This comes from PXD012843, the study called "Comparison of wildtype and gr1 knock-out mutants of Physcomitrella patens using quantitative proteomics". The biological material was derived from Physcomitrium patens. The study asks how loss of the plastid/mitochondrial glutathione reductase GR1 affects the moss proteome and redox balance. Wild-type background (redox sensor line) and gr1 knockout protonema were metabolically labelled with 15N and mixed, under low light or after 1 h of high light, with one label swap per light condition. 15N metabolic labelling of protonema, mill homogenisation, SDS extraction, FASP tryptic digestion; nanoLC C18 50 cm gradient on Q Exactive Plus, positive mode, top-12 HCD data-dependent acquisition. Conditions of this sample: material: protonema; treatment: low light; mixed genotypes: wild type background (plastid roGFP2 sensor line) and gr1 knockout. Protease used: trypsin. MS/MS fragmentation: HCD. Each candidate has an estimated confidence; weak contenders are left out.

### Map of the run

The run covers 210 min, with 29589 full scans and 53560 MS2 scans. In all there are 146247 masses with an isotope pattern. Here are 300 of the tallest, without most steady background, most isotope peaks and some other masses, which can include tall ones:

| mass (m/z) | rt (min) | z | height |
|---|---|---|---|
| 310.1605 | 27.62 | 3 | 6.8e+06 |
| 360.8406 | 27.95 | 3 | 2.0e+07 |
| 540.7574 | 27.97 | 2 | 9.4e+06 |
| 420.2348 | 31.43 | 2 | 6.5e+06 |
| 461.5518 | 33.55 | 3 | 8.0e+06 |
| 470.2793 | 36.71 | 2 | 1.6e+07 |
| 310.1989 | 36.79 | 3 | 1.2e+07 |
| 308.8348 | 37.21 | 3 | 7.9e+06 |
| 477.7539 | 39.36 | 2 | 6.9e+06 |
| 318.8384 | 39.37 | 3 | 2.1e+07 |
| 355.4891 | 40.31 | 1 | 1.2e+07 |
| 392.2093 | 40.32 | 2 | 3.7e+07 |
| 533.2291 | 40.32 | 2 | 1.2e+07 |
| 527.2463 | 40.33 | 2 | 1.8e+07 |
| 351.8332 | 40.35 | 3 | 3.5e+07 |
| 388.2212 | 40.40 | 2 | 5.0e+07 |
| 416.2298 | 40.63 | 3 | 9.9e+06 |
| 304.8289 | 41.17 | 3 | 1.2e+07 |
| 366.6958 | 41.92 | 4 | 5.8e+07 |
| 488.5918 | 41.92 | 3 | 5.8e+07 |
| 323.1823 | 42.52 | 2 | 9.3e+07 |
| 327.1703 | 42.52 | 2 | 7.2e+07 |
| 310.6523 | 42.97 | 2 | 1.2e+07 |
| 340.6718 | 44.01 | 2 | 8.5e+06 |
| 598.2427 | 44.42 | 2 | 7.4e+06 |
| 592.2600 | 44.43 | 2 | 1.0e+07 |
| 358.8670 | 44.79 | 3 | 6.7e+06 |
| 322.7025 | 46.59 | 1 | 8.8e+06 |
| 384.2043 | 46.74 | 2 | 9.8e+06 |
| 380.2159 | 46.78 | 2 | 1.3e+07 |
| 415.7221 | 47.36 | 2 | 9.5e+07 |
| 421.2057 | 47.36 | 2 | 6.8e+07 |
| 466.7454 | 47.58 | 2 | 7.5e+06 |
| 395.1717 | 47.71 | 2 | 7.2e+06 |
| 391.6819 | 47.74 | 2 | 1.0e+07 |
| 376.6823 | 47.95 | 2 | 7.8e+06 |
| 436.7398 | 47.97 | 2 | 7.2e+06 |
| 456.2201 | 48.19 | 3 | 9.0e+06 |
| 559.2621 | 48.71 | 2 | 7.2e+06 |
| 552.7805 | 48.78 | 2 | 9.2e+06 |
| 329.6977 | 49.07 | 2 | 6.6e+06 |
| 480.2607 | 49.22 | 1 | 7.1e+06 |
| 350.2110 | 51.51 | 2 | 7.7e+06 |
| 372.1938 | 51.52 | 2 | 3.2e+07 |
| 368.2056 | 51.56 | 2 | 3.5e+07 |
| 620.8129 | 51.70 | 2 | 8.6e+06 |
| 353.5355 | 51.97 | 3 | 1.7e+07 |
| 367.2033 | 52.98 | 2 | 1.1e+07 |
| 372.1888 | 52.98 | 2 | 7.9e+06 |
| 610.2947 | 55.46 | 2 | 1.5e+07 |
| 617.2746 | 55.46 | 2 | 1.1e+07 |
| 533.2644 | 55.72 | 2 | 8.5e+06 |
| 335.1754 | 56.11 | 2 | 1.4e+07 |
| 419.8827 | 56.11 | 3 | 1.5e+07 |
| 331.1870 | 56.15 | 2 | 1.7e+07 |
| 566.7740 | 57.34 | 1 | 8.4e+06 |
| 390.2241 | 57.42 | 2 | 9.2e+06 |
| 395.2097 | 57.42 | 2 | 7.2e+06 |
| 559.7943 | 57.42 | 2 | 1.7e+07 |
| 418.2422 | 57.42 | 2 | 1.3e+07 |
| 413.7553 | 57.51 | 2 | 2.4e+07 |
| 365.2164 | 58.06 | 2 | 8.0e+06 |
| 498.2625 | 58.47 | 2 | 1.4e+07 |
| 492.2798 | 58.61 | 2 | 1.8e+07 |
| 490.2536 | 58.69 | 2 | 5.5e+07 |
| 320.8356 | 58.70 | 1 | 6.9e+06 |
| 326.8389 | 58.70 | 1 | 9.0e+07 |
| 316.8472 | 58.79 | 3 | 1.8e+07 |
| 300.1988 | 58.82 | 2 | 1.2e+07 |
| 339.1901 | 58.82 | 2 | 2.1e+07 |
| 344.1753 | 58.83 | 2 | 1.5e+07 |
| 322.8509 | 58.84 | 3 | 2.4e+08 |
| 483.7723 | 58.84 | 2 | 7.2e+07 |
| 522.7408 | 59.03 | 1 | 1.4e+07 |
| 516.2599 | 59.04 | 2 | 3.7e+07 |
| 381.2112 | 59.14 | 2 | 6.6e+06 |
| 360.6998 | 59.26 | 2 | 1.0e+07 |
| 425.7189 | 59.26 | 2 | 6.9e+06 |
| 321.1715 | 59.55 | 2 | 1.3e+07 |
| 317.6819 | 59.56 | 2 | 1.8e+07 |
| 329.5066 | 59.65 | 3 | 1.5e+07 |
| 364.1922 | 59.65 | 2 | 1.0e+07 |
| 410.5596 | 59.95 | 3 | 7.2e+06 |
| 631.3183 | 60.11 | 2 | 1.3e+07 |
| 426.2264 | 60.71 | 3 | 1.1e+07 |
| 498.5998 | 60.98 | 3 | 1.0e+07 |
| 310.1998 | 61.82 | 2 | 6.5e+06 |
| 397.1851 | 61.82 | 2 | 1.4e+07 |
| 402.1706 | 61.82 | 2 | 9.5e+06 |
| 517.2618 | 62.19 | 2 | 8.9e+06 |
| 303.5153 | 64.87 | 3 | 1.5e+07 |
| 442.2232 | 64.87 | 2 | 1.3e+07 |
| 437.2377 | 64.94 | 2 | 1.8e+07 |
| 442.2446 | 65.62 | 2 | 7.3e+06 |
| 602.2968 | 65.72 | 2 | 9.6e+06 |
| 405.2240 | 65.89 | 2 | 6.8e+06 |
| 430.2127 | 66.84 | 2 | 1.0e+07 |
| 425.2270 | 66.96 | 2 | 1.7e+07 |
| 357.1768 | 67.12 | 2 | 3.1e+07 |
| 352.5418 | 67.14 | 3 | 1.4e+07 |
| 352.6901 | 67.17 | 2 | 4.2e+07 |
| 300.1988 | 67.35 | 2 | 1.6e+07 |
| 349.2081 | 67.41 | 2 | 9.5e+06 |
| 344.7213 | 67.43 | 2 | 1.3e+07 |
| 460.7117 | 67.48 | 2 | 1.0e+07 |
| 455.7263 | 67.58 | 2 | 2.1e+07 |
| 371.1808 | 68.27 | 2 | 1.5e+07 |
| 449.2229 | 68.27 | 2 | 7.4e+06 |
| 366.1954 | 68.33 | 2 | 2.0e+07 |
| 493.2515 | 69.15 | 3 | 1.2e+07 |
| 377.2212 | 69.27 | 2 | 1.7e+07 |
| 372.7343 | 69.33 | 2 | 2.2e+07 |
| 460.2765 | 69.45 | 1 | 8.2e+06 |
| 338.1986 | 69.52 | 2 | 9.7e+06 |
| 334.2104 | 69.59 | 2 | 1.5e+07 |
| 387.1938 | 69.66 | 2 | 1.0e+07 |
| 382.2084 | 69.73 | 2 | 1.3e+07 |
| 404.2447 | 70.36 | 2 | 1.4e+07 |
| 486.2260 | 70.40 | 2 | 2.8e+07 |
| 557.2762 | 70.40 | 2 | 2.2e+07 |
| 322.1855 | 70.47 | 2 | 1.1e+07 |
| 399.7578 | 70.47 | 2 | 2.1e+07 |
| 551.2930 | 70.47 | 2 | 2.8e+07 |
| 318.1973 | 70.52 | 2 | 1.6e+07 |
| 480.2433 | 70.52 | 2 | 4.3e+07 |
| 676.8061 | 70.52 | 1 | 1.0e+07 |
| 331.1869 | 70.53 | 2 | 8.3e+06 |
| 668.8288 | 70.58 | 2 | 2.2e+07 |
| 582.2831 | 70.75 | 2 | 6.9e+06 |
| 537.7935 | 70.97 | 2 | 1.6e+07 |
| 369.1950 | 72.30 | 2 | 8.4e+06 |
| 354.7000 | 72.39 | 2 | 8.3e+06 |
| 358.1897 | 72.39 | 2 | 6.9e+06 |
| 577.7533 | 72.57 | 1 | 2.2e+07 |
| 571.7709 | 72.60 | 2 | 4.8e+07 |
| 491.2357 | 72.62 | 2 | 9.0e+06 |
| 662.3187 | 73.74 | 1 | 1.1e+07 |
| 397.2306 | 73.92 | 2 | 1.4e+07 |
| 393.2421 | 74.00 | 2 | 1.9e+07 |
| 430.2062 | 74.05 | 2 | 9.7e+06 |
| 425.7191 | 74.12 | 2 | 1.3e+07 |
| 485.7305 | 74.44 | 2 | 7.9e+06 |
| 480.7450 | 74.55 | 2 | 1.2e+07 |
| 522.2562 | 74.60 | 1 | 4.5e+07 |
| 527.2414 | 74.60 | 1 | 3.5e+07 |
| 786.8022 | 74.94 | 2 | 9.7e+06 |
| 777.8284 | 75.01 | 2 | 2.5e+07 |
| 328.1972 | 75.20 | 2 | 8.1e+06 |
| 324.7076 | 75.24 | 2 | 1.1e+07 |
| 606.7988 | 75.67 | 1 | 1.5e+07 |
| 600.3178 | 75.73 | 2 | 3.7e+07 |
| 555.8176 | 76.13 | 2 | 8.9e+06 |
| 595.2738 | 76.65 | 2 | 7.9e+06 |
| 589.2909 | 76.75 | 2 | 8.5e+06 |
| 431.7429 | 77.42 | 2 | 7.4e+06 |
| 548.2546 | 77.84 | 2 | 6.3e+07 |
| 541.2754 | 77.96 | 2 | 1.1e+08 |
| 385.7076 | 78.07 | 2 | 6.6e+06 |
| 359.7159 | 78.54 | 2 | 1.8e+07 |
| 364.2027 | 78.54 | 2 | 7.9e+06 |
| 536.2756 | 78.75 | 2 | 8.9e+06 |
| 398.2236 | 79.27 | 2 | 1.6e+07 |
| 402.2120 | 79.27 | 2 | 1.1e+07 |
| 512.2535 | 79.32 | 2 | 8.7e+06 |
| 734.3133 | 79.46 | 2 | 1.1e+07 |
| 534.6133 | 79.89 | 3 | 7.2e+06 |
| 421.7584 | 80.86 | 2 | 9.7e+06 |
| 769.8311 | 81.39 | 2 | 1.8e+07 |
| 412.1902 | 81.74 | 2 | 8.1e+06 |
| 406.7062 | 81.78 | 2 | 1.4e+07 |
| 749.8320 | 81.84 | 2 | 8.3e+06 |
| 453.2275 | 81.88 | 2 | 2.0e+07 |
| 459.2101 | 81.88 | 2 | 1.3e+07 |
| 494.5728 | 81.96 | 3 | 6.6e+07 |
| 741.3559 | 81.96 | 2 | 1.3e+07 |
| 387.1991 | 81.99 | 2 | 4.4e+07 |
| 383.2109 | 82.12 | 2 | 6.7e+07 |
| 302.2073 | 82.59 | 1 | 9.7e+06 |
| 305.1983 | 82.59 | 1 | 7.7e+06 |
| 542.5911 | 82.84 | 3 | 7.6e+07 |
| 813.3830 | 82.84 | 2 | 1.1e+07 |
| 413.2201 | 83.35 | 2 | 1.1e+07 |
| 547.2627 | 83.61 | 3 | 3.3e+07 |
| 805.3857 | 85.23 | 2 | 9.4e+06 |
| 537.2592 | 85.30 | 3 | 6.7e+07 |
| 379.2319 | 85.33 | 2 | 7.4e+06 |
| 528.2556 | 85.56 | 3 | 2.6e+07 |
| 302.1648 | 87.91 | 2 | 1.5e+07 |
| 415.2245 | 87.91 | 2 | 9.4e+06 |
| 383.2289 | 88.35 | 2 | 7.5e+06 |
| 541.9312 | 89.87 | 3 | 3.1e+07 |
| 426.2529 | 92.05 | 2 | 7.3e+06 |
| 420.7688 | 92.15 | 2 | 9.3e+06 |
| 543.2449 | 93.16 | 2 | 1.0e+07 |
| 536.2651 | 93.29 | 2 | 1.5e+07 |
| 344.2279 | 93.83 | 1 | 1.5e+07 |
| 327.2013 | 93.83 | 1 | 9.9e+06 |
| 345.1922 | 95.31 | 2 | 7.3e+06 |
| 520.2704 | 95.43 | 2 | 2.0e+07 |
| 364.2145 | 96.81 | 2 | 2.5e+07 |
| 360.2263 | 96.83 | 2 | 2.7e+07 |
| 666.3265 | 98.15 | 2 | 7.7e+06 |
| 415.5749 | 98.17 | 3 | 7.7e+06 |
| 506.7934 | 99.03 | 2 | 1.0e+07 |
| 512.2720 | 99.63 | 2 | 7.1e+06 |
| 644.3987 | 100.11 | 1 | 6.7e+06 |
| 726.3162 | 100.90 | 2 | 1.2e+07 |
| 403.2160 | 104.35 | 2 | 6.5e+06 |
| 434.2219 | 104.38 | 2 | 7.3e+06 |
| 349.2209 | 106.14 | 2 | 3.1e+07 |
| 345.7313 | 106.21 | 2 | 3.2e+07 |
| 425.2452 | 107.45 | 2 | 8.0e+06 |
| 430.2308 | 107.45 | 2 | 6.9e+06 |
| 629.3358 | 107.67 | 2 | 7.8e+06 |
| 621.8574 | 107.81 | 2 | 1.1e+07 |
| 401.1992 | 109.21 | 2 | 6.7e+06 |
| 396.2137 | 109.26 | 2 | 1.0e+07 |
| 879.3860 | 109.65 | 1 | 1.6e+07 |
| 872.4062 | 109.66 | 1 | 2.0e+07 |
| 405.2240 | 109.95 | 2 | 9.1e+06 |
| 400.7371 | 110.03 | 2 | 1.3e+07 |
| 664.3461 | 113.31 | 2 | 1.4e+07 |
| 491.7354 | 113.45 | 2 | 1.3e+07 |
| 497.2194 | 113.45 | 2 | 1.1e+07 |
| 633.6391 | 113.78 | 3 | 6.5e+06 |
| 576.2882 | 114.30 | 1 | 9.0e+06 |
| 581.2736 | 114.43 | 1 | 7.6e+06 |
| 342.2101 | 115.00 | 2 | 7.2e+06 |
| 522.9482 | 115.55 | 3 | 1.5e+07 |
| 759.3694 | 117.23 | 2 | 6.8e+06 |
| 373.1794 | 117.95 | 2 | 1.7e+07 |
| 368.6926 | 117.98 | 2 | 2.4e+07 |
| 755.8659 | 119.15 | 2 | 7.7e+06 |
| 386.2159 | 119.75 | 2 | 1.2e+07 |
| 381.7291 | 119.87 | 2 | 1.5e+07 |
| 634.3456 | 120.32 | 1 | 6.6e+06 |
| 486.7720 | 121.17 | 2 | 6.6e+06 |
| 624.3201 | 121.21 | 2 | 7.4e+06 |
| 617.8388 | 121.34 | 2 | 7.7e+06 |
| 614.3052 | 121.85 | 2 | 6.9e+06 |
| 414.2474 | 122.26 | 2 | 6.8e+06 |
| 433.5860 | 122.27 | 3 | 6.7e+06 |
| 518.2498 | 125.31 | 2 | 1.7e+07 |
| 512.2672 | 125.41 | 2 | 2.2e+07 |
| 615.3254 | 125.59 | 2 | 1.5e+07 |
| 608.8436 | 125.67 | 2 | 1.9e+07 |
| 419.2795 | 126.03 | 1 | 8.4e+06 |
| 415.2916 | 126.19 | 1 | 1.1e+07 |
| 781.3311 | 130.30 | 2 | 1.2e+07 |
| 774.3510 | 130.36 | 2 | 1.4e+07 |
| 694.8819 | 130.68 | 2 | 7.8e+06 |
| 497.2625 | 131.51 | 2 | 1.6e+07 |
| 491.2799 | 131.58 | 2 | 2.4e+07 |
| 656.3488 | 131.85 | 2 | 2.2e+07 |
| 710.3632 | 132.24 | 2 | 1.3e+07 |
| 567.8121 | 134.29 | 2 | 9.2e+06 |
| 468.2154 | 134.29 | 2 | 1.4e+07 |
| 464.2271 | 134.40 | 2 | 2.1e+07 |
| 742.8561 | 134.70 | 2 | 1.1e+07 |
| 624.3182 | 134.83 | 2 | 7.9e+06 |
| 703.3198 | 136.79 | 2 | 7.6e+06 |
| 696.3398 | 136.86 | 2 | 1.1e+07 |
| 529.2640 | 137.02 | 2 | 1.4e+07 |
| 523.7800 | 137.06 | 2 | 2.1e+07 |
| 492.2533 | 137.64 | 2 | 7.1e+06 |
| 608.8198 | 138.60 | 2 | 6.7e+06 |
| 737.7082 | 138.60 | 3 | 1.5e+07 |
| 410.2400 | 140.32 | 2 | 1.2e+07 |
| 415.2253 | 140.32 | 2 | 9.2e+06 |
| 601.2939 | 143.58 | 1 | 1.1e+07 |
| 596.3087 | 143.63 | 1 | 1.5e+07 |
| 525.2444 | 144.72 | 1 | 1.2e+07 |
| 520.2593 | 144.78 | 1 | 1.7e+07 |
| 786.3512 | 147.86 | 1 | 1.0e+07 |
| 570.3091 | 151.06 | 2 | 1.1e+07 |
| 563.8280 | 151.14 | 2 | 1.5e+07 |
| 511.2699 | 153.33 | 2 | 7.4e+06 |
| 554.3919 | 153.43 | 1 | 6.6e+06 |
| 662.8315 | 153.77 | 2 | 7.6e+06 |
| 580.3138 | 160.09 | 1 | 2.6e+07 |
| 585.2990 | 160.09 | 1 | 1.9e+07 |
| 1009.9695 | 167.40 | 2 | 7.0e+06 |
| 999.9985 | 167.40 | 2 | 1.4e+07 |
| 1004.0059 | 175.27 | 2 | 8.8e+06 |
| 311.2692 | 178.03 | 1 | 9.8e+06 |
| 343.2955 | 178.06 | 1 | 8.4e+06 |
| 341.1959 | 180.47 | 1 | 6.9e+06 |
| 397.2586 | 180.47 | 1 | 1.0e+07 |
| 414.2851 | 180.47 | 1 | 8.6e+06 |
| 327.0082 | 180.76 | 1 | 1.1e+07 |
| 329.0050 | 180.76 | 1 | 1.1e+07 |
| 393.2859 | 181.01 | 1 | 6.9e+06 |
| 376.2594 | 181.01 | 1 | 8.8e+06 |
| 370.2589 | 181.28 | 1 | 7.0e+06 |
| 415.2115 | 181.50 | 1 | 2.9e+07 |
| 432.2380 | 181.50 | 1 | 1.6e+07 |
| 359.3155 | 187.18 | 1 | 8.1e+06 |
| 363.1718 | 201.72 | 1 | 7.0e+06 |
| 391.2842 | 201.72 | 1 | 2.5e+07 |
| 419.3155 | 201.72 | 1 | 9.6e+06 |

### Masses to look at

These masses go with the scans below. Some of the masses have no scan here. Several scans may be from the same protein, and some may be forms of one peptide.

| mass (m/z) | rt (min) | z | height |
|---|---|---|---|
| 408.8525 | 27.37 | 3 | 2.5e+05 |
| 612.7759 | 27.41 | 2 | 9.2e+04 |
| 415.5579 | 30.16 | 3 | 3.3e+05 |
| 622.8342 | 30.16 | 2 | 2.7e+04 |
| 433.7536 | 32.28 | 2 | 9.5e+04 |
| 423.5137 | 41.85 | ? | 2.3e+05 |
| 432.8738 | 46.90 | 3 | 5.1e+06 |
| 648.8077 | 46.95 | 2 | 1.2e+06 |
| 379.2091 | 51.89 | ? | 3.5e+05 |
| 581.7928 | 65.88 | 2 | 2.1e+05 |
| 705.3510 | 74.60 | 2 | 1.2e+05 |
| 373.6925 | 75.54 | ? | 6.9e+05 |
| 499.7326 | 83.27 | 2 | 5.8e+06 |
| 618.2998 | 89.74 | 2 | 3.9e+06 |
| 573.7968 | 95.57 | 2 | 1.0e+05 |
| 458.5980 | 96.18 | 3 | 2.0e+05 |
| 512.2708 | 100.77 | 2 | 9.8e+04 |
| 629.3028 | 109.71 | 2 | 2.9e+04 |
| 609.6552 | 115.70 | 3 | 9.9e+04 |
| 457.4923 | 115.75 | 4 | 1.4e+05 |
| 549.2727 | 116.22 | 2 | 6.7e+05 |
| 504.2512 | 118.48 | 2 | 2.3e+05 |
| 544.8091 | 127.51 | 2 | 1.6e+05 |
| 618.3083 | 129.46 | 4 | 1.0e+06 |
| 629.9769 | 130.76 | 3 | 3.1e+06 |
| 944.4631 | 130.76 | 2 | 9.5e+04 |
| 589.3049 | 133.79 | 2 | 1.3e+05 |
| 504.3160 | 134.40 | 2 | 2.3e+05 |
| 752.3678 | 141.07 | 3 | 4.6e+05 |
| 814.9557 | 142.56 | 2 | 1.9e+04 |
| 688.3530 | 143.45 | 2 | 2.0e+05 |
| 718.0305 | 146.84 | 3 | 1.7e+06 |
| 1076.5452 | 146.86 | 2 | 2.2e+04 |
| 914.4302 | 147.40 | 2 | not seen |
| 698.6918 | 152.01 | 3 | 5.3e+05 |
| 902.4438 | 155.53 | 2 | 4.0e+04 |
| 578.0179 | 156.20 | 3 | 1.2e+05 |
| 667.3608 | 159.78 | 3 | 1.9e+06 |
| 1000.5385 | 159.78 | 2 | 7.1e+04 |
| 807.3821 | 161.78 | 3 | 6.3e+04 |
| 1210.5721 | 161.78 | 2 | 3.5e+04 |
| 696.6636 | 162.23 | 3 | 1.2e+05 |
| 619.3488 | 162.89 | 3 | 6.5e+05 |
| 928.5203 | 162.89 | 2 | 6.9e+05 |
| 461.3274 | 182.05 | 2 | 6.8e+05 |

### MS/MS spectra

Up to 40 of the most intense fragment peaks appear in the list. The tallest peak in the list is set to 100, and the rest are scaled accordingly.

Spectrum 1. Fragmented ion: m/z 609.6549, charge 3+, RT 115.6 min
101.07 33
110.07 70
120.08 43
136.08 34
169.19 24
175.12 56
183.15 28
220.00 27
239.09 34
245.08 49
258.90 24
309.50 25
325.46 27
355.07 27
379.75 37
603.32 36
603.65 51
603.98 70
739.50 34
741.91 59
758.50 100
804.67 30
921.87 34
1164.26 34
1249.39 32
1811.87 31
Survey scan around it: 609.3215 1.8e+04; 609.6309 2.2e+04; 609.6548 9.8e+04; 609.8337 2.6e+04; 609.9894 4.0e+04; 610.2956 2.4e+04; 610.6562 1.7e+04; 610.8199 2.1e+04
Peak assignments:
mz,ion
758.50,y6
110.07,imm. H
603.98,precursor-NH3 3+ M+1
741.91,y12 2+
175.12,y1
603.65,precursor-NH3 3+
245.08,b2
120.08,imm. F
379.75,y6 2+
603.32,precursor-H2O 3+
101.07,imm. Q
Putative IDs: {"EDVSEKDQHPLLFLR picked at isotope +1": "85%"}

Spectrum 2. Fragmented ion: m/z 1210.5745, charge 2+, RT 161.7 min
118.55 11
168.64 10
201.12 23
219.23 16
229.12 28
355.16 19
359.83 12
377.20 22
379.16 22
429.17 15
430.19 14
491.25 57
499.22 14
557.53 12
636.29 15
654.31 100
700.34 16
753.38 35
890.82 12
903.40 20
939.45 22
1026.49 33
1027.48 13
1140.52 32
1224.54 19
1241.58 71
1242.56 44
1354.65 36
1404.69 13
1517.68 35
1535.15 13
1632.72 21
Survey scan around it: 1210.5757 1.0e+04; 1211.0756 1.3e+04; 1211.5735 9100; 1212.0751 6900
Peak assignments:
mz,ion
654.31,y5
1241.58,y10
491.25,y4
1354.65,y11
753.38,y6
1026.49,y8
1140.52,y9
229.12,b2
201.12,a2
939.45,y7
377.20,y3
379.16,internal YNT
903.40,b10
1224.54,y10-NH3
636.29,y5-H2O
Putative IDs: {"LDLSGGSSADYITNSWVYNTEK": "90%"}

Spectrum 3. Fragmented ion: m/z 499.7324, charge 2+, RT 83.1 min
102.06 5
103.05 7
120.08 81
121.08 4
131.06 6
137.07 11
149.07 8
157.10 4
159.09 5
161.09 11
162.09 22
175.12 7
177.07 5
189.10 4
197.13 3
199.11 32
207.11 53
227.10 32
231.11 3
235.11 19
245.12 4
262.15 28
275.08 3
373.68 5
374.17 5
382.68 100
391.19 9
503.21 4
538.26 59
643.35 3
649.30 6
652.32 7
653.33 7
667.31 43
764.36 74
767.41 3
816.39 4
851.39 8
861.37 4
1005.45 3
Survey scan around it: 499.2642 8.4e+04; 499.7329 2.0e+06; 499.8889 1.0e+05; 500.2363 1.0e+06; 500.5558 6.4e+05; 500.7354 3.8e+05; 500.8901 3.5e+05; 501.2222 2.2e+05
Peak assignments:
mz,ion
382.68,y6 2+
120.08,imm. F
764.36,y6
538.26,y4
207.11,a2
667.31,y5
227.10,internal PE
199.11,internal PE-CO
262.15,y2
235.11,b2
391.19,y3
851.39,y7
175.12,y1
649.30,y5-H2O
374.17,y3-NH3
102.06,imm. E
373.68,y6-H2O 2+
245.12,y2-NH3
503.21,internal PEFE
Putative IDs: {"FSPEFESR": "99%"}

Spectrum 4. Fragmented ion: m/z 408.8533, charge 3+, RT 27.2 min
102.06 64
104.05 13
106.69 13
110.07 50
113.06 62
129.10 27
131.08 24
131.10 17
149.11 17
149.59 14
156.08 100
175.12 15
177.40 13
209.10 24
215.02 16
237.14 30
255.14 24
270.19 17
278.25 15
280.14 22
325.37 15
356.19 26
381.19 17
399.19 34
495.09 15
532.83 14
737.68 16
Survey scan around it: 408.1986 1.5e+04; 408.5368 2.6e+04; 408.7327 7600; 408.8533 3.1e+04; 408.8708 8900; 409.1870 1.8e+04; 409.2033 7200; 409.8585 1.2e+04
Peak assignments:
mz,ion
156.08,y1
102.06,imm. E
110.07,imm. H
237.14,y2-H2O
356.19,y3
209.10,b2
255.14,y2
280.14,b3
381.19,b4
104.05,imm. M
Putative IDs: {"AHATNNEMTVH": "99%"}

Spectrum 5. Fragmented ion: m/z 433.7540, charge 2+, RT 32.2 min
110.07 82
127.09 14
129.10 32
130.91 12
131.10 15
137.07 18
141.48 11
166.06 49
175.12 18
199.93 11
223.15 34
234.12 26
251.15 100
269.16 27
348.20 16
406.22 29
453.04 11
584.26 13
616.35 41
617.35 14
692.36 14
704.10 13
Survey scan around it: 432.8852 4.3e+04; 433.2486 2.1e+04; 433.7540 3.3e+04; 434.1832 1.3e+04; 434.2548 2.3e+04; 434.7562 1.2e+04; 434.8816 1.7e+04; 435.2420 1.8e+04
Peak assignments:
mz,ion
251.15,b2
110.07,imm. H
616.35,y5
223.15,a2
406.22,y3
269.16,y2
348.20,b3
Putative IDs: {"LHPIHHL": "90%"}

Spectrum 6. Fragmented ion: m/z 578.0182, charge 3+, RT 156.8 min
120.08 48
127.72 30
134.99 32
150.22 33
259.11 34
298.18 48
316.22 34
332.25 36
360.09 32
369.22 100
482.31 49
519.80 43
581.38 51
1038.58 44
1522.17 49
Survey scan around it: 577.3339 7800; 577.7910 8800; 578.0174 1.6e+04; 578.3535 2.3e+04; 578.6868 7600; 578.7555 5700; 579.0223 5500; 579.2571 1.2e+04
Peak assignments:
mz,ion
369.22,y3
581.38,y5
482.31,y4
1038.58,b10
519.80,b10 2+
Putative IDs: {"EGSLKPLAIELVLPPR": "90%"}

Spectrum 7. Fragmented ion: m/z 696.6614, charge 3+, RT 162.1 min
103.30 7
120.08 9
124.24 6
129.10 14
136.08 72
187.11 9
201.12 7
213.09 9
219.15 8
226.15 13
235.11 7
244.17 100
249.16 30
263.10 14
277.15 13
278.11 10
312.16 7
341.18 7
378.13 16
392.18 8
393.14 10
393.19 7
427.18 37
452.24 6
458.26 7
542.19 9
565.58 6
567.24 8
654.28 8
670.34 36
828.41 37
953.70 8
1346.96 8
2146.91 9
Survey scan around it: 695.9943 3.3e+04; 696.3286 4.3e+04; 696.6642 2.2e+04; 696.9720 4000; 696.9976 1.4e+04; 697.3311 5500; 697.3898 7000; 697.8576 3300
Peak assignments:
mz,ion
244.17,y2
136.08,imm. Y
427.18,internal PDVD
828.41,y8
670.34,y6
249.16,a2
378.13,internal DFD
263.10,internal DF
129.10,y1-H2O
226.15,y2-H2O
277.15,b2
278.11,internal YN
393.14,internal YND
120.08,imm. F
213.09,internal PD
654.28,b5
392.18,b3
458.26,y4
341.18,y3-H2O
235.11,internal DF-CO
Putative IDs: {"IYDFDVYNDLGTPDVDPK picked at isotope +2": "85%", "IYDFDVYN(+0.98)DLGTPDVDPK picked at isotope +1": "5%"}
Deamidation and a 13C precursor both add about 1 Da.

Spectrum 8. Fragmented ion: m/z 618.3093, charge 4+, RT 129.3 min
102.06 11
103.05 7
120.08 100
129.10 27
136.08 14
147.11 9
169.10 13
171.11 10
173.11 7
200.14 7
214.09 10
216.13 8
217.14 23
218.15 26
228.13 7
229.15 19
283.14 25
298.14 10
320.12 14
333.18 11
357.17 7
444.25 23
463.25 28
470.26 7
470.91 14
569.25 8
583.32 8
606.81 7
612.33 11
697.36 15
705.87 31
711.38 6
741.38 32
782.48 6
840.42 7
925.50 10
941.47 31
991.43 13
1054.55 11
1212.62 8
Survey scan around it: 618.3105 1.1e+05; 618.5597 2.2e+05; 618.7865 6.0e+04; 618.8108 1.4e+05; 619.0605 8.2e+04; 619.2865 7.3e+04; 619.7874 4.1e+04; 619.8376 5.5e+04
Peak assignments:
mz,ion
120.08,imm. F
741.38,b7
705.87,y13 2+
941.47,y8
129.10,y1-H2O
218.15,y2
444.25,b4
697.36,y13-NH3 2+
320.12,internal FGD
470.91,y13 3+
169.10,internal PA
102.06,imm. E
1054.55,y9
612.33,b6
333.18,y3
298.14,internal PAE
147.11,y1
1212.62,y11
583.32,y5
216.13,b2
357.17,internal PTSA
840.42,y7
606.81,y11 2+
200.14,y2-H2O
470.26,internal PTSAI
711.38,y6
Putative IDs: {"SKLDPAEFGDPTSAITEQHIDAK": "99%"}

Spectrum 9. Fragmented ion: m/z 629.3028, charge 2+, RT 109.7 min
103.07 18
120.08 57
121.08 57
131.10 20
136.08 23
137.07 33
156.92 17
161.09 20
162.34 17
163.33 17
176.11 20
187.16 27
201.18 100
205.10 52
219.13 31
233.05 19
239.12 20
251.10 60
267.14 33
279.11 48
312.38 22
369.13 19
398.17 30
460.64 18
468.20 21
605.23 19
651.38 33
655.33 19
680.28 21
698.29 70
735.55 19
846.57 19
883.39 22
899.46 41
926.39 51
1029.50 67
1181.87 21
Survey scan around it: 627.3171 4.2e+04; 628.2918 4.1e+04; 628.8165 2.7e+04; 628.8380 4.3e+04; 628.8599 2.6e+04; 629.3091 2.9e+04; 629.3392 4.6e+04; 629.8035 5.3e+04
Peak assignments:
mz,ion
698.29,b6
926.39,b8
219.13,y2
398.17,b7 2+
680.28,b6-H2O
468.20,b4
369.13,b3
Putative IDs: {"C(+57.02)HAVTEPMIIS": "99%"}

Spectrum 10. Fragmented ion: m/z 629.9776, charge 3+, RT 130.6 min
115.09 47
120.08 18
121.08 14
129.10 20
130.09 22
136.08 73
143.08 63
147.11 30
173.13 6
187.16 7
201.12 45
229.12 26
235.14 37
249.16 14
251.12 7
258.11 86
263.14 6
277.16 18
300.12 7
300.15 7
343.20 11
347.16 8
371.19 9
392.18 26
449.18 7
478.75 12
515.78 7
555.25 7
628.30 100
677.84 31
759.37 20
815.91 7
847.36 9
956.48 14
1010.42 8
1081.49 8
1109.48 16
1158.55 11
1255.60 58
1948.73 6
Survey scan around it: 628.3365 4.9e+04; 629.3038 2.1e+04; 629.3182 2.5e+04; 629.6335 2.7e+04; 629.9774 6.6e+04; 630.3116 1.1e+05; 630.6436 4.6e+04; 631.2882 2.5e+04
Peak assignments:
mz,ion
628.30,y10 2+
258.11,b3
136.08,imm. Y
143.08,b2
1255.60,y10
115.09,a2
201.12,internal DL-CO
235.14,internal YV-CO
677.84,y11 2+
147.11,y1
229.12,internal DL
392.18,internal DLY
130.09,y1-NH3
129.10,y1-H2O
759.37,y12 2+
277.16,internal LY
120.08,imm. F
956.48,y7
249.16,internal LY-CO
478.75,y7 2+
1158.55,y9
343.20,a4
371.19,b4
300.12,internal PSD
815.91,y13 2+
263.14,internal YV
Putative IDs: {"AADLYVPSDERFDYVK": "99%"}

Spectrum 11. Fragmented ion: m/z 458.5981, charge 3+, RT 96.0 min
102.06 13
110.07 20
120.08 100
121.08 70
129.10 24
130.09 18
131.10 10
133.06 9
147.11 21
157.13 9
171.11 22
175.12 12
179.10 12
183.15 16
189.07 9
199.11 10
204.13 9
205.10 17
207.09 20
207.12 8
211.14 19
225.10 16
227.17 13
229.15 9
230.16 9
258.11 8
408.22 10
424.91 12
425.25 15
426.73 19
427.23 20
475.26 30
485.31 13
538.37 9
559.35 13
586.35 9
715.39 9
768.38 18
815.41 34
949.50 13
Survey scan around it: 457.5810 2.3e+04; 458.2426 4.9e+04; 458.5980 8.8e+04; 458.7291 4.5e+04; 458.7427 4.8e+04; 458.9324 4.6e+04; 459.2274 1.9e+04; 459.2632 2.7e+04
Peak assignments:
mz,ion
475.26,y9 2+
129.10,y1-H2O
171.11,a2
147.11,y1
110.07,imm. H
427.23,y8 2+ M+1
426.73,y8 2+
130.09,y1-NH3
425.25,y12 3+ M+1
485.31,y5
102.06,imm. E
949.50,y9
424.91,y12 3+
199.11,b2
586.35,y6
715.39,y7
Putative IDs: {"TPLLPHETPAGLK": "99%"}

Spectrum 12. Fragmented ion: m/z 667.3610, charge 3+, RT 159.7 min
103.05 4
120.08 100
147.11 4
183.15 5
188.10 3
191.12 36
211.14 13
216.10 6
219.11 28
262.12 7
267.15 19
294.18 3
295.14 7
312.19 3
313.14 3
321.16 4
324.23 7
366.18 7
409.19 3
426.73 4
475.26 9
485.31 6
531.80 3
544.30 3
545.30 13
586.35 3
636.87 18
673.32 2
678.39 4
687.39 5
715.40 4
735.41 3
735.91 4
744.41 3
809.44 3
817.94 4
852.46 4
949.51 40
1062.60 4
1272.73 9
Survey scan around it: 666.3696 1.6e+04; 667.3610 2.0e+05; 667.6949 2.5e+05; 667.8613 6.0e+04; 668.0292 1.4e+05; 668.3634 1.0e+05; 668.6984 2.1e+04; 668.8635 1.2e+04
Relative to scan 11, the neutral mass is about 626.29 Da heavier. The peaks in common include that scan's y1, y5, y6, y7, y8 2+, y9 and y9 2+.
Peak assignments:
mz,ion
120.08,imm. F
949.51,y9
191.12,a2
219.11,b2
267.15,internal FF-CO
636.87,y12 2+
211.14,internal PL
475.26,y9 2+
1272.73,y12
324.23,internal PLL
295.14,internal FF
366.18,b3
262.12,internal FN
485.31,y5
216.10,internal NT
183.15,internal PL-CO
687.39,y13 2+
1062.60,y10
817.94,y15 2+
147.11,y1
735.91,y14-NH3 2+
678.39,y13-H2O 2+
426.73,y8 2+
852.46,y8
715.40,y7
735.41,y14-H2O 2+
188.10,internal NT-CO
744.41,y14 2+
531.80,y10 2+
586.35,y6
409.19,internal FFN
312.19,internal TPL
294.18,internal TPL-H2O
809.44,y15-NH3 2+
Putative IDs: {"AFFFNTPLLPHETPAGLK": "99%"}

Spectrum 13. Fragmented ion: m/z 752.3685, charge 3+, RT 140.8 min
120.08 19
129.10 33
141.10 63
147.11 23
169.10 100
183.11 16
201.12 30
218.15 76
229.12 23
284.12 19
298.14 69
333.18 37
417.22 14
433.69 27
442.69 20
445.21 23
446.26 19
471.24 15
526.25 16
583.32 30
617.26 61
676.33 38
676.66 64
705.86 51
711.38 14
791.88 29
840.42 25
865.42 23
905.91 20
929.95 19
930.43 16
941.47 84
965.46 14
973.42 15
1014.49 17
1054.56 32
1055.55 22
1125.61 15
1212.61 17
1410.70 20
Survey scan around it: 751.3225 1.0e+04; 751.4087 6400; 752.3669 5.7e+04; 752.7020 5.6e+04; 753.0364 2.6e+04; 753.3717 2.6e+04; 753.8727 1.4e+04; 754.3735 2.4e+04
Compared with scan 8, this peptide measures about 215.12 Da lighter. Recurring here: scan 8's y3, y5, y6, y7, y8, y9, y11 and y13 2+. Shifted by that mass: that scan's b4 to 229.12 (b2 here), b7 to 526.25 (b5 here).
Peak assignments:
mz,ion
169.10,internal PA
941.47,y8
218.15,y2
298.14,internal PAE
676.66,y19 3+ M+1
141.10,internal PA-CO
617.26,internal PAEFGD
705.86,y13 2+
676.33,y19 3+
333.18,y3
129.10,y1-H2O
1054.56,y9
583.32,y5
201.12,a2
791.88,y15 2+
840.42,y7
147.11,y1
865.42,y16 2+
445.21,internal PAEF
229.12,b2
1410.70,y13
284.12,internal DPA
929.95,y17 2+
120.08,imm. F
446.26,y4
1212.61,y11
526.25,b5
471.24,y8 2+
711.38,y6
965.46,y18 2+
Putative IDs: {"LDPAEFGDPTSAITEQHIDAK": "99%"}

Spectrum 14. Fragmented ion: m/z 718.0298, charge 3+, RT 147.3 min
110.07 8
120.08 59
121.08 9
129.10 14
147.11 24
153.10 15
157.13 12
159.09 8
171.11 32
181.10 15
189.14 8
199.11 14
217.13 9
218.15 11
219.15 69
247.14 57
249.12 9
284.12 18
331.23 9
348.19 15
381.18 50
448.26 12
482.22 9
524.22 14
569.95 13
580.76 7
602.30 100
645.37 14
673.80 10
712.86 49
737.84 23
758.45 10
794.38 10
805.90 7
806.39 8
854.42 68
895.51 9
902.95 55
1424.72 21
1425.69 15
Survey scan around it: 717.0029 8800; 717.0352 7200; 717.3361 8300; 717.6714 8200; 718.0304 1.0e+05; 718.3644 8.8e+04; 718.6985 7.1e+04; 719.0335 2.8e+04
Peak assignments:
mz,ion
602.30,y16 3+
219.15,a2
854.42,y15 2+
120.08,imm. F
247.14,b2
902.95,y16 2+
381.18,internal PPAD
712.86,y12 2+
171.11,internal TP-CO
147.11,y1
1424.72,y12
284.12,internal PAD
181.10,internal TP-H2O
348.19,b3
645.37,y5
199.11,internal TP
129.10,y1-H2O
448.26,y7 2+
218.15,y2
758.45,y6
331.23,y3
249.12,internal FT
895.51,y7
110.07,imm. H
159.09,imm. W
805.90,y14 2+
Putative IDs: {"VFTPPADPSETDHIWQLAK": "99%"}

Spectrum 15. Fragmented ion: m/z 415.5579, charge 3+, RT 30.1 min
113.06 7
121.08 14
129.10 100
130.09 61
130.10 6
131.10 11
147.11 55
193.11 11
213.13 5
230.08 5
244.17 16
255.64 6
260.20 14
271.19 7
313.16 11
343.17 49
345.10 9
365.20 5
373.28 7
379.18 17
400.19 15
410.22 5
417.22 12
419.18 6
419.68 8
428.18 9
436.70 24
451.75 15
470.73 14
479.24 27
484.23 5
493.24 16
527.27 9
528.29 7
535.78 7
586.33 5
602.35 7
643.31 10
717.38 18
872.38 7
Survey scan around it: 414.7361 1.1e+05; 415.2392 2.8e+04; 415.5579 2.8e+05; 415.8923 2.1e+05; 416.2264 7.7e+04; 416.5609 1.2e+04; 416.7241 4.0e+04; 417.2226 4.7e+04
Peak assignments:
mz,ion
129.10,y1-H2O
130.09,y1-NH3
147.11,y1
343.17,b3
436.70,b8 2+
717.38,y6
379.18,b7 2+
493.24,b9 2+
400.19,b4
451.75,y8 2+
260.20,y2
313.16,b6-H2O 2+
643.31,b6
428.18,b8-NH3 2+
345.10,internal DND
602.35,y5
535.78,y10-H2O 2+
872.38,b8
373.28,y3
528.29,b5
255.64,b5-H2O 2+
230.08,internal DN
484.23,b9-H2O 2+
Putative IDs: {"RADGKDNDLLK": "99%"}

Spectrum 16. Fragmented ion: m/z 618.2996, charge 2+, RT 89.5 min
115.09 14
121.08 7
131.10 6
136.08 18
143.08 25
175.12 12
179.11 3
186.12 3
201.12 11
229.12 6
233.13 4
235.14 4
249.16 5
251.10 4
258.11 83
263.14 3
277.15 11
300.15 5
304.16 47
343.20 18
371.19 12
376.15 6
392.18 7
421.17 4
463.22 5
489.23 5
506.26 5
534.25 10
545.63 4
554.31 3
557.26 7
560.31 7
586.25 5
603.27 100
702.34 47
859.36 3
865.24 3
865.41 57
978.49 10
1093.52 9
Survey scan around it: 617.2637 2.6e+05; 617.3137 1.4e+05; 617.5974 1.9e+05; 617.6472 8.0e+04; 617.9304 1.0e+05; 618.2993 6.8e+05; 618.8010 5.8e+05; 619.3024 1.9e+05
Relative to scan 10, this peptide measures about 652.33 Da lighter. Recurring here: scan 10's b2, b3 and b4. Moved by the same mass: that scan's y10 to 603.27 (y5 here).
Peak assignments:
mz,ion
603.27,y5
258.11,b3
865.41,y7
304.16,y2
702.34,y6
143.08,b2
343.20,a4
136.08,imm. Y
115.09,a2
175.12,y1
371.19,b4
201.12,internal DL-CO
277.15,internal LY
534.25,b5
978.49,y8
1093.52,y9
392.18,internal DLY
229.12,internal DL
300.15,internal ADL
249.16,internal LY-CO
506.26,a5
586.25,y5-NH3
463.22,internal ADLY
235.14,internal YV-CO
263.14,internal YV
Putative IDs: {"AADLYVPSDER": "99%"}

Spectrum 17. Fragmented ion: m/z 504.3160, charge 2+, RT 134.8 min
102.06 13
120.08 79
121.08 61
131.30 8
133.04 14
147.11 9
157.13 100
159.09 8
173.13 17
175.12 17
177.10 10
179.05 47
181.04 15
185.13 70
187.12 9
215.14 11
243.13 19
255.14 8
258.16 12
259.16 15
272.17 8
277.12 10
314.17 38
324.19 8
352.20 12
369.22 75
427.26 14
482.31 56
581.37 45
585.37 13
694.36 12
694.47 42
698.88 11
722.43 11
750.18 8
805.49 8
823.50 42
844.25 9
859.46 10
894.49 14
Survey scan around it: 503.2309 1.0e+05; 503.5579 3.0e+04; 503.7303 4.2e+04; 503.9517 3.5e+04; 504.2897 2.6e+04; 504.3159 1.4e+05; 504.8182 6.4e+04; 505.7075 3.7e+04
Relative to scan 6, the neutral mass is about 724.42 Da lighter. The peaks in common include scan 6's y3, y4 and y5.
Peak assignments:
mz,ion
157.13,a2
369.22,y3
185.13,b2
482.31,y4
581.37,y5
823.50,y7
694.47,y6
314.17,b3
243.13,internal IE
175.12,y1
427.26,b4
102.06,imm. E
352.20,y3-NH3
215.14,internal IE-CO
272.17,y2
805.49,y7-H2O
255.14,y2-NH3
Putative IDs: {"AIELVLPPR": "99%"}

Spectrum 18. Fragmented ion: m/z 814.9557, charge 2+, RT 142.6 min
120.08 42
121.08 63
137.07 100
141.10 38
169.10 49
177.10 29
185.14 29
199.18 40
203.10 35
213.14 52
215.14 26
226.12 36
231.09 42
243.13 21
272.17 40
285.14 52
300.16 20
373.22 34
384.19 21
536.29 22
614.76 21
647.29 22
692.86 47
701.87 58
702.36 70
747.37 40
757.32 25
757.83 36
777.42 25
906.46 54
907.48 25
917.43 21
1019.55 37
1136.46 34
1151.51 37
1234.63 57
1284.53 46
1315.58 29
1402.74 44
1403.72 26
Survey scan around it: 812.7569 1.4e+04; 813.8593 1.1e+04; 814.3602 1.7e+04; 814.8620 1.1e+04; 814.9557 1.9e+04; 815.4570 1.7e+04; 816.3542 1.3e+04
Peak assignments:
mz,ion
702.36,y13 2+ M+1
701.87,y13 2+
1234.63,y11
906.46,y7
692.86,y13-H2O 2+
1402.74,y13
199.18,a2
272.17,y2
1019.55,y8
226.12,internal PAG
373.22,y3
777.42,y6
536.29,y4
384.19,internal PAGGT
Putative IDs: {"LLPAGGTIEQIYTPR": "99%"}

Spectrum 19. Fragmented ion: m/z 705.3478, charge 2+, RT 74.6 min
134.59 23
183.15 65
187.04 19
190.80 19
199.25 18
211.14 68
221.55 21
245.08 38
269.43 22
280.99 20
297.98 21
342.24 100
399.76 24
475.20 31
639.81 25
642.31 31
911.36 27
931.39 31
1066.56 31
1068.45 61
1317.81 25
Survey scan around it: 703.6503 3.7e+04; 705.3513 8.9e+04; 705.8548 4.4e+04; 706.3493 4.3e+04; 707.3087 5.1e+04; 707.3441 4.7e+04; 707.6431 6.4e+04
Peak assignments:
mz,ion
342.24,y3
1068.45,b9
245.08,b2
1066.56,y9
931.39,b8
639.81,b11 2+
Putative IDs: {"EDVSEKDQHPLL": "85%"}

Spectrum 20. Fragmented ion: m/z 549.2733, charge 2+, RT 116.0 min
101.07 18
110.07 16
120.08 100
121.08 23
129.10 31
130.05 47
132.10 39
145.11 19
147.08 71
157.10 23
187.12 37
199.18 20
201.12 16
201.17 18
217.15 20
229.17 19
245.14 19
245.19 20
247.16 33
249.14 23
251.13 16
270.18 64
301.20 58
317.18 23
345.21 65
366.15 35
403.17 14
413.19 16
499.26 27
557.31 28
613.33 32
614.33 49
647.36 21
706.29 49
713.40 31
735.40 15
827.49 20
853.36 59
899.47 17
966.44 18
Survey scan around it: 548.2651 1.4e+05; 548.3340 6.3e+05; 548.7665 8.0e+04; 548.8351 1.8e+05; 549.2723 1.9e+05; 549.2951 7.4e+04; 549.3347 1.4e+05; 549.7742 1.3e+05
Peak assignments:
mz,ion
120.08,imm. F
853.36,b7
706.29,b6
132.10,y1
366.15,b3
245.19,y2
966.44,b8
110.07,imm. H
Putative IDs: {"NNHPNEFLL": "95%"}

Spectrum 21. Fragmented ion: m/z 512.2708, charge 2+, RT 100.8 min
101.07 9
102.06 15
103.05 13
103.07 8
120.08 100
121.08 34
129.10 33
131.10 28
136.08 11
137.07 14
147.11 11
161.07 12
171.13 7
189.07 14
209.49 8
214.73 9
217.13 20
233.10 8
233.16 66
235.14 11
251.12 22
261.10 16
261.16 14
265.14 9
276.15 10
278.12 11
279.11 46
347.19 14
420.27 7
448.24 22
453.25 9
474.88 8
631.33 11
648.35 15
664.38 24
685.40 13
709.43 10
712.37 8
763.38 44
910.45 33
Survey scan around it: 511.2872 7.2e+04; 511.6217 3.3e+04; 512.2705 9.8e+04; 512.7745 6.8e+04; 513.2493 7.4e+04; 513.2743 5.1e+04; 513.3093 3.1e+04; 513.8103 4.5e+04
Peak assignments:
mz,ion
120.08,imm. F
233.16,a2
763.38,y7
129.10,y1-H2O
910.45,y8
448.24,y4
648.35,y6
102.06,imm. E
261.16,b2
347.19,y3
631.33,y6-NH3
147.11,y1
276.15,y2
Putative IDs: {"IFDSITAEK": "99%"}

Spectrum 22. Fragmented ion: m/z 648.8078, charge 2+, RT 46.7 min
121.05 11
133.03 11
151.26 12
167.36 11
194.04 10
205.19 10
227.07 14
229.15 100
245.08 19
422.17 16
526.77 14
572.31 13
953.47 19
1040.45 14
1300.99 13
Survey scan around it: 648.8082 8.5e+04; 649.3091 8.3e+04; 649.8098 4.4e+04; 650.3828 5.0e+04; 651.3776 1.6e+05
Relative to scan 19, this peptide measures about 113.08 Da lighter. Recurring here: scan 19's b2. Shifted by that mass: scan 19's y3 to 229.15 (y2 here), y9 to 953.47 (y8 here).
Peak assignments:
mz,ion
229.15,y2
245.08,b2
953.47,y8
526.77,y9 2+
227.07,b2-H2O
Putative IDs: {"EDVSEKDQHPL": "90%"}

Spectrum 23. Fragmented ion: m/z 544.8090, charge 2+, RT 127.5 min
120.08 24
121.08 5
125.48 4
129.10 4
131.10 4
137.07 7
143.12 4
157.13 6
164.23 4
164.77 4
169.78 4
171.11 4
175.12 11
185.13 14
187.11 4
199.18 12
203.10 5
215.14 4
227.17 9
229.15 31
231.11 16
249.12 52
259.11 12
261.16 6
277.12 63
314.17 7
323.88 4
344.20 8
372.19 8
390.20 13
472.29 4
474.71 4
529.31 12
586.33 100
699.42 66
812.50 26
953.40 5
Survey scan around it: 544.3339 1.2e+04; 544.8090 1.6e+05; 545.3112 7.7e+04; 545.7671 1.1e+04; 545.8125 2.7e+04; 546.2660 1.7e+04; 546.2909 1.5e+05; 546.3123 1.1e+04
Peak assignments:
mz,ion
586.33,y6
699.42,y7
277.12,b2
249.12,a2
812.50,y8
120.08,imm. F
390.20,b3
529.31,y5
259.11,b2-H2O
199.18,internal IL-CO
175.12,y1
227.17,internal IL
372.19,b3-H2O
261.16,internal FI
171.11,internal LG
143.12,internal LG-CO
472.29,y4
Putative IDs: {"EFILGGPTVR": "99%"}

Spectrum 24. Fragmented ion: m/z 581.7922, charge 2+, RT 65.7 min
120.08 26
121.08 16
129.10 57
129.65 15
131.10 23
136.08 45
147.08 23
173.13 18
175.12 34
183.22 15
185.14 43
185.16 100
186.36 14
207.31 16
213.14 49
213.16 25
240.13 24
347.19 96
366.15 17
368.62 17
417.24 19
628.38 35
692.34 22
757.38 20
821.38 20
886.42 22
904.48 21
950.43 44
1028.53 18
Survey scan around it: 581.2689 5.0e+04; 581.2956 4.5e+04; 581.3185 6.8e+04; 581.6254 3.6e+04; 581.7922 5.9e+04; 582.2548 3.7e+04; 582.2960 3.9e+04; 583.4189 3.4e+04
Peak assignments:
mz,ion
185.16,a2
950.43,y7
175.12,y1
213.16,b2
886.42,y7-CH4SO
692.34,y5
757.38,y6-CH4SO
821.38,y6
417.24,y3
Putative IDs: {"VLEEQM(+15.99)EIR": "99%"}

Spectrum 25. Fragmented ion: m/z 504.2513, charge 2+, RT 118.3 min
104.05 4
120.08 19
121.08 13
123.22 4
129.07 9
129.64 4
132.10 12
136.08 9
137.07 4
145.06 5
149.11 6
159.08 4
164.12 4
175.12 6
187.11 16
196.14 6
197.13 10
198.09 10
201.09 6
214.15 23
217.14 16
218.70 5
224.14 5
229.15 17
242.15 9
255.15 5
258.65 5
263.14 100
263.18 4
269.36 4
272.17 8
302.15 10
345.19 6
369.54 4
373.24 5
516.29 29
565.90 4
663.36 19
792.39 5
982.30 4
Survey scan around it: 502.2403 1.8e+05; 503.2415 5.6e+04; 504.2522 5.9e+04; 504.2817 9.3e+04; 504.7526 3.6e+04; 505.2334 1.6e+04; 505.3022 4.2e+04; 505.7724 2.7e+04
Peak assignments:
mz,ion
516.29,y4
663.36,y5
120.08,imm. F
198.09,b3-H2O
272.17,y2
175.12,y1
145.06,b2
255.15,y2-NH3
258.65,y4 2+
792.39,y6
Putative IDs: {"GSAEFPFPR": "99%"}

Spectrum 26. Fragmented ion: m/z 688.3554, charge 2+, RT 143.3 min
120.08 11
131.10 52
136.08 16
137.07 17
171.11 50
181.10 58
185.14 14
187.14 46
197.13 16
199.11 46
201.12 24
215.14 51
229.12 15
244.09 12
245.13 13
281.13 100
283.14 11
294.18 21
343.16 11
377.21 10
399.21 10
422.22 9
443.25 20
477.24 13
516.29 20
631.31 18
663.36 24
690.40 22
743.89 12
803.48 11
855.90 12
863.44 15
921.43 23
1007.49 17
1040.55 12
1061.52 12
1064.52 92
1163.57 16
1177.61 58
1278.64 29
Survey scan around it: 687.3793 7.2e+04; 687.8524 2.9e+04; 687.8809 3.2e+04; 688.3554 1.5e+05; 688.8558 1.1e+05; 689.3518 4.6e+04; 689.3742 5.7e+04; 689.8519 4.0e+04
Peak assignments:
mz,ion
1064.52,y10
181.10,b2-H2O
1177.61,y11
215.14,internal TL
171.11,a2
199.11,b2
187.14,internal TL-CO
1278.64,y12
663.36,y5
294.18,b3-H2O
516.29,y4
1007.49,y9
197.13,internal TL-H2O
863.44,y7
120.08,imm. F
Putative IDs: {"PTLGGSAEFPFPR": "99%"}

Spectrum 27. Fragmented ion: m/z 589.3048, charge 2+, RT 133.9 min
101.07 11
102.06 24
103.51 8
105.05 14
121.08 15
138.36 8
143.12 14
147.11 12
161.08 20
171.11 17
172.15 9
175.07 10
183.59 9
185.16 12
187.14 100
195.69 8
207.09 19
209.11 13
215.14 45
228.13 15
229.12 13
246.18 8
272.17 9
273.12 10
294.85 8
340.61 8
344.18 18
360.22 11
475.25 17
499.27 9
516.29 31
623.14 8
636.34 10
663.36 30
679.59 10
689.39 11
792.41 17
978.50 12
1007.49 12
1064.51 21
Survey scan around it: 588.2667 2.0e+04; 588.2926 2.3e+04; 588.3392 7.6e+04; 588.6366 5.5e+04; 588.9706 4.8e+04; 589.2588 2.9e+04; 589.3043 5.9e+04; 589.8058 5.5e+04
Relative to scan 25, this peptide measures about 170.11 Da heavier. Recurring here: scan 25's y2, y4, y5 and y6.
Peak assignments:
mz,ion
516.29,y4
663.36,y5
102.06,imm. E
1064.51,y10
171.11,b2
792.41,y6
228.13,b3
143.12,a2
1007.49,y9
273.12,internal GGSA
272.17,y2
499.27,y4-NH3
Putative IDs: {"LGGSAEFPFPR": "99%"}

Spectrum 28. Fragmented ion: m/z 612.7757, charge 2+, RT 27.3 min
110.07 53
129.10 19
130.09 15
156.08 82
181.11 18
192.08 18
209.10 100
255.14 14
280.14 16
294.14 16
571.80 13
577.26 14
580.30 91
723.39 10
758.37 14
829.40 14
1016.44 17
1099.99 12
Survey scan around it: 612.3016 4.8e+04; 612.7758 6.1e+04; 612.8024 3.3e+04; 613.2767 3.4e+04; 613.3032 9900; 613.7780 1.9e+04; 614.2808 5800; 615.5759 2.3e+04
The same neutral mass as scan 4, at another charge and at about the same time. The peaks in common include scan 4's b2, b3, y1 and y2.
Peak assignments:
mz,ion
209.10,b2
156.08,y1
110.07,imm. H
181.11,a2
1016.44,y9
280.14,b3
577.26,y10 2+
255.14,y2
Putative IDs: {"AHATNNEMTVH": "99%"}

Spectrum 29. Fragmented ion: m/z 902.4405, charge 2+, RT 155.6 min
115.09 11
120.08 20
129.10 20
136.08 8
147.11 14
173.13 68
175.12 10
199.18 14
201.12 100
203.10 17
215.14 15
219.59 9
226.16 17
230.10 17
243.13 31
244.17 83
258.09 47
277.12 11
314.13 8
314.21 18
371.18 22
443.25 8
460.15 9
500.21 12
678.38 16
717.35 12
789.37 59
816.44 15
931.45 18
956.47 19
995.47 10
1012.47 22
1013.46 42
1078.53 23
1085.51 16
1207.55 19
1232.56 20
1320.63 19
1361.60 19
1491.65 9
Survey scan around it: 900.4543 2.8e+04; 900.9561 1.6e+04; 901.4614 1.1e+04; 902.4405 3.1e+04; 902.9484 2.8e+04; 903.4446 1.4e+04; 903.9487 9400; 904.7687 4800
Peak assignments:
mz,ion
201.12,b2
244.17,y2
173.13,a2
243.13,internal IE
1232.56,y10
129.10,y1-H2O
120.08,imm. F
956.47,y8
1361.60,y11
314.21,b3
226.16,y2-H2O
1085.51,y9
678.38,y6
215.14,internal TI
147.11,y1
277.12,internal EF
136.08,imm. Y
443.25,b4
Putative IDs: {"TVIEEFEYDGYTIPK": "99%"}

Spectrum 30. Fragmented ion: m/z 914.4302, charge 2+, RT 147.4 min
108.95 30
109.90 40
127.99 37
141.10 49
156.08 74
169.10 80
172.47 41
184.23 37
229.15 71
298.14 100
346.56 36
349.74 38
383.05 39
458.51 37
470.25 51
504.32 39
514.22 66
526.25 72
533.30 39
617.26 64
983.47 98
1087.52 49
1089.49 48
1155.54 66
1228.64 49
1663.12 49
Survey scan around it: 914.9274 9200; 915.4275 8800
Against scan 13, the neutral mass is about 427.24 Da lighter. The peaks in common include scan 13's b5. Shifted by that mass: scan 13's y5 to 156.08 (y1 here), y8 to 514.22 (y4 here), y13 to 983.47 (y9 here).
Peak assignments:
mz,ion
298.14,internal PAE
983.47,y9
156.08,y1
526.25,b5
514.22,y4
617.26,internal PAEFGD
Putative IDs: {"LDPAEFGDPTSAITEQH": "90%"}

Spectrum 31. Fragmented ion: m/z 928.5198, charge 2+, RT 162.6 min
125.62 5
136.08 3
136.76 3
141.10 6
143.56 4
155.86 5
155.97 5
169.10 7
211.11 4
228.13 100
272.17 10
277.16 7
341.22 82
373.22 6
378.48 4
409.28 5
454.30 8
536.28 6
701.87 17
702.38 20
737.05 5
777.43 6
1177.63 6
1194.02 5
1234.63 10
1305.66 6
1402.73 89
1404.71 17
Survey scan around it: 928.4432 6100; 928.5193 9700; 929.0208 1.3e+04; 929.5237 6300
Relative to scan 18, this peptide measures about 227.13 Da heavier. The peaks in common include scan 18's y2, y3, y4, y6, y11, y13 and y13 2+.
Peak assignments:
mz,ion
228.13,b2
1402.73,y13
341.22,b3
702.38,y13 2+ M+1
701.87,y13 2+
272.17,y2
1234.63,y11
454.30,b4
169.10,internal PA
277.16,internal IY
373.22,y3
1177.63,y10
141.10,internal PA-CO
536.28,y4
1305.66,y12
777.43,y6
211.11,b2-NH3
136.08,imm. Y
Putative IDs: {"LNLLPAGGTIEQIYTPR": "99%"}

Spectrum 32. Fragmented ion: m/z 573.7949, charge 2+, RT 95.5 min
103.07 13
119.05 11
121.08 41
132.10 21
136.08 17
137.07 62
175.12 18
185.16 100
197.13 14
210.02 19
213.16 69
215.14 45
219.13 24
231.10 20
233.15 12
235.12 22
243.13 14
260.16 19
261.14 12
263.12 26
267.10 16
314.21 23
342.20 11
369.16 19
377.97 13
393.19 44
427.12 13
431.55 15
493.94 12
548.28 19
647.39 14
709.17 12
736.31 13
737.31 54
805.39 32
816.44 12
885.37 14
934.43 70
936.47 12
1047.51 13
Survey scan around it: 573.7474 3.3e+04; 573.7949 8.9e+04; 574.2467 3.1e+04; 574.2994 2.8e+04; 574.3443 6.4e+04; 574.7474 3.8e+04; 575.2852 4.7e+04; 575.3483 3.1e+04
Compared with scan 24, the neutral mass is about 15.99 Da lighter. The peaks in common include that scan's b2 and y1. Shifted by that mass: that scan's y6 to 805.39, y7 to 934.43.
Peak assignments:
mz,ion
185.16,a2
934.43,y7
213.16,b2
805.39,y6
314.21,a3
548.28,y4
175.12,y1
1047.51,y8
342.20,b3
Putative IDs: {"VLEEQMEIR": "98%"}

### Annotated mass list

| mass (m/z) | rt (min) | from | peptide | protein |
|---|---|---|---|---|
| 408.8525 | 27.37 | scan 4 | AHATNNEMTVH | Lipoxygenase (A9U1H4) |
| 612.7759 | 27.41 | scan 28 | AHATNNEMTVH | Lipoxygenase (A9U1H4) |
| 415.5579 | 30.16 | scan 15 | RADGKDNDLLK | Lipoxygenase (A9U1H4) |
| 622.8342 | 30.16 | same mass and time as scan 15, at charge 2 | RADGKDNDLLK | Lipoxygenase (A9U1H4) |
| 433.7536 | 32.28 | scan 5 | LHPIHHL | Lipoxygenase (A9U1H4) |
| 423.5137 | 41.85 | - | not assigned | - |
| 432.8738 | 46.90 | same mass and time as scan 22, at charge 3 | EDVSEKDQHPL | Lipoxygenase (A9U1H4) |
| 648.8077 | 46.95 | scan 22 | EDVSEKDQHPL | Lipoxygenase (A9U1H4) |
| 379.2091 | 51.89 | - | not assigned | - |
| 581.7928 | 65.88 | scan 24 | VLEEQM(+15.99)EIR | Cytochrome P450 (A0A2K1II26) |
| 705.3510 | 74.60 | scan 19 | EDVSEKDQHPLL | Lipoxygenase (A9U1H4) |
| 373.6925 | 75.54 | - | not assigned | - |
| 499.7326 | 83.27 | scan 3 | FSPEFESR | Lipoxygenase (A9U1H4) |
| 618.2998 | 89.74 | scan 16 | AADLYVPSDER | Lipoxygenase (A9U1H4) |
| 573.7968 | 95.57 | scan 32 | VLEEQMEIR | Cytochrome P450 (A0A2K1II26) |
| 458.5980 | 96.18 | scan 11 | TPLLPHETPAGLK | Lipoxygenase (A9U1H4) |
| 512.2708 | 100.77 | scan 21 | IFDSITAEK | Lipoxygenase (A9U1H4) |
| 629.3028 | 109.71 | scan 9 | C(+57.02)HAVTEPMIIS | Lipoxygenase (A9U1H4) |
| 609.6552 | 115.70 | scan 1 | EDVSEKDQHPLLFLR picked at isotope +1 | Lipoxygenase (A9U1H4) |
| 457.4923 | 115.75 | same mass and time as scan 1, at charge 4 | EDVSEKDQHPLLFLR picked at isotope +1 | Lipoxygenase (A9U1H4) |
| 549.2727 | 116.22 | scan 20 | NNHPNEFLL | Lipoxygenase (A9U1H4) |
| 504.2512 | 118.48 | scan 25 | GSAEFPFPR | Lipoxygenase (A9U1H4) |
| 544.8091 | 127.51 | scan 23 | EFILGGPTVR | Cytochrome P450 (A0A2K1II26) |
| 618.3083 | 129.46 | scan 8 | SKLDPAEFGDPTSAITEQHIDAK | Lipoxygenase (A9U1H4) |
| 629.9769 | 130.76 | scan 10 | AADLYVPSDERFDYVK | Lipoxygenase (A9U1H4) |
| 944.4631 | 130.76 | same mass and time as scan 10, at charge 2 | AADLYVPSDERFDYVK | Lipoxygenase (A9U1H4) |
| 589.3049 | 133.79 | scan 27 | LGGSAEFPFPR | Lipoxygenase (A9U1H4) |
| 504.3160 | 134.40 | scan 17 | AIELVLPPR | Lipoxygenase (A9U1H4) |
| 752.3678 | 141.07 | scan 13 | LDPAEFGDPTSAITEQHIDAK | Lipoxygenase (A9U1H4) |
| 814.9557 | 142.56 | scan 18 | LLPAGGTIEQIYTPR | Lipoxygenase (A9U1H4) |
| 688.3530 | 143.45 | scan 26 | PTLGGSAEFPFPR | Lipoxygenase (A9U1H4) |
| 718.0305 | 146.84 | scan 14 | VFTPPADPSETDHIWQLAK | Lipoxygenase (A9U1H4) |
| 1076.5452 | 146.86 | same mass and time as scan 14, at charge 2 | VFTPPADPSETDHIWQLAK | Lipoxygenase (A9U1H4) |
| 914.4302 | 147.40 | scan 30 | LDPAEFGDPTSAITEQH | Lipoxygenase (A9U1H4) |
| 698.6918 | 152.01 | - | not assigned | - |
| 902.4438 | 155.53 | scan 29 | TVIEEFEYDGYTIPK | Cytochrome P450 (A0A2K1II26) |
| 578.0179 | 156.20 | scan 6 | EGSLKPLAIELVLPPR | Lipoxygenase (A9U1H4) |
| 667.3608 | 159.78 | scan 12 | AFFFNTPLLPHETPAGLK | Lipoxygenase (A9U1H4) |
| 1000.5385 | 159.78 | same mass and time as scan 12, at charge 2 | AFFFNTPLLPHETPAGLK | Lipoxygenase (A9U1H4) |
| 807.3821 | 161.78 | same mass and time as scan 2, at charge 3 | LDLSGGSSADYITNSWVYNTEK | Lipoxygenase (A9U1H4) |
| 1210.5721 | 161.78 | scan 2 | LDLSGGSSADYITNSWVYNTEK | Lipoxygenase (A9U1H4) |
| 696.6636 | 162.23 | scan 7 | IYDFDVYNDLGTPDVDPK picked at isotope +2 | Lipoxygenase (A9U1H4) |
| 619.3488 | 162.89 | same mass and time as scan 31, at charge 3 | LNLLPAGGTIEQIYTPR | Lipoxygenase (A9U1H4) |
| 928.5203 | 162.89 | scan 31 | LNLLPAGGTIEQIYTPR | Lipoxygenase (A9U1H4) |
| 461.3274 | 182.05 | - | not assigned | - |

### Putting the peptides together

- Scans 1, 2, 3, 4, 5, 6, 7, 8, 9, 10, 11, 12, 13, 14, 15, 16, 17, 18, 19, 20, 21, 22, 25, 26, 27, 28, 30 and 31: 27 peptides of Lipoxygenase (LOC112292633, A9U1H4). These scans cover residues 142-150, 173-181, 186-207, 212-229, 253-270, 274-286, 297-320, 378-392, 398-408, 451-473, 524-539, 549-578, 587-597, 605-611 and 628-644 of its 922 residues.
- Scans 23, 24, 29 and 32: 3 peptides of Cytochrome P450 (LOC112276049, A0A2K1II26). These scans cover residues 183-192, 331-339 and 380-394 of its 498 residues.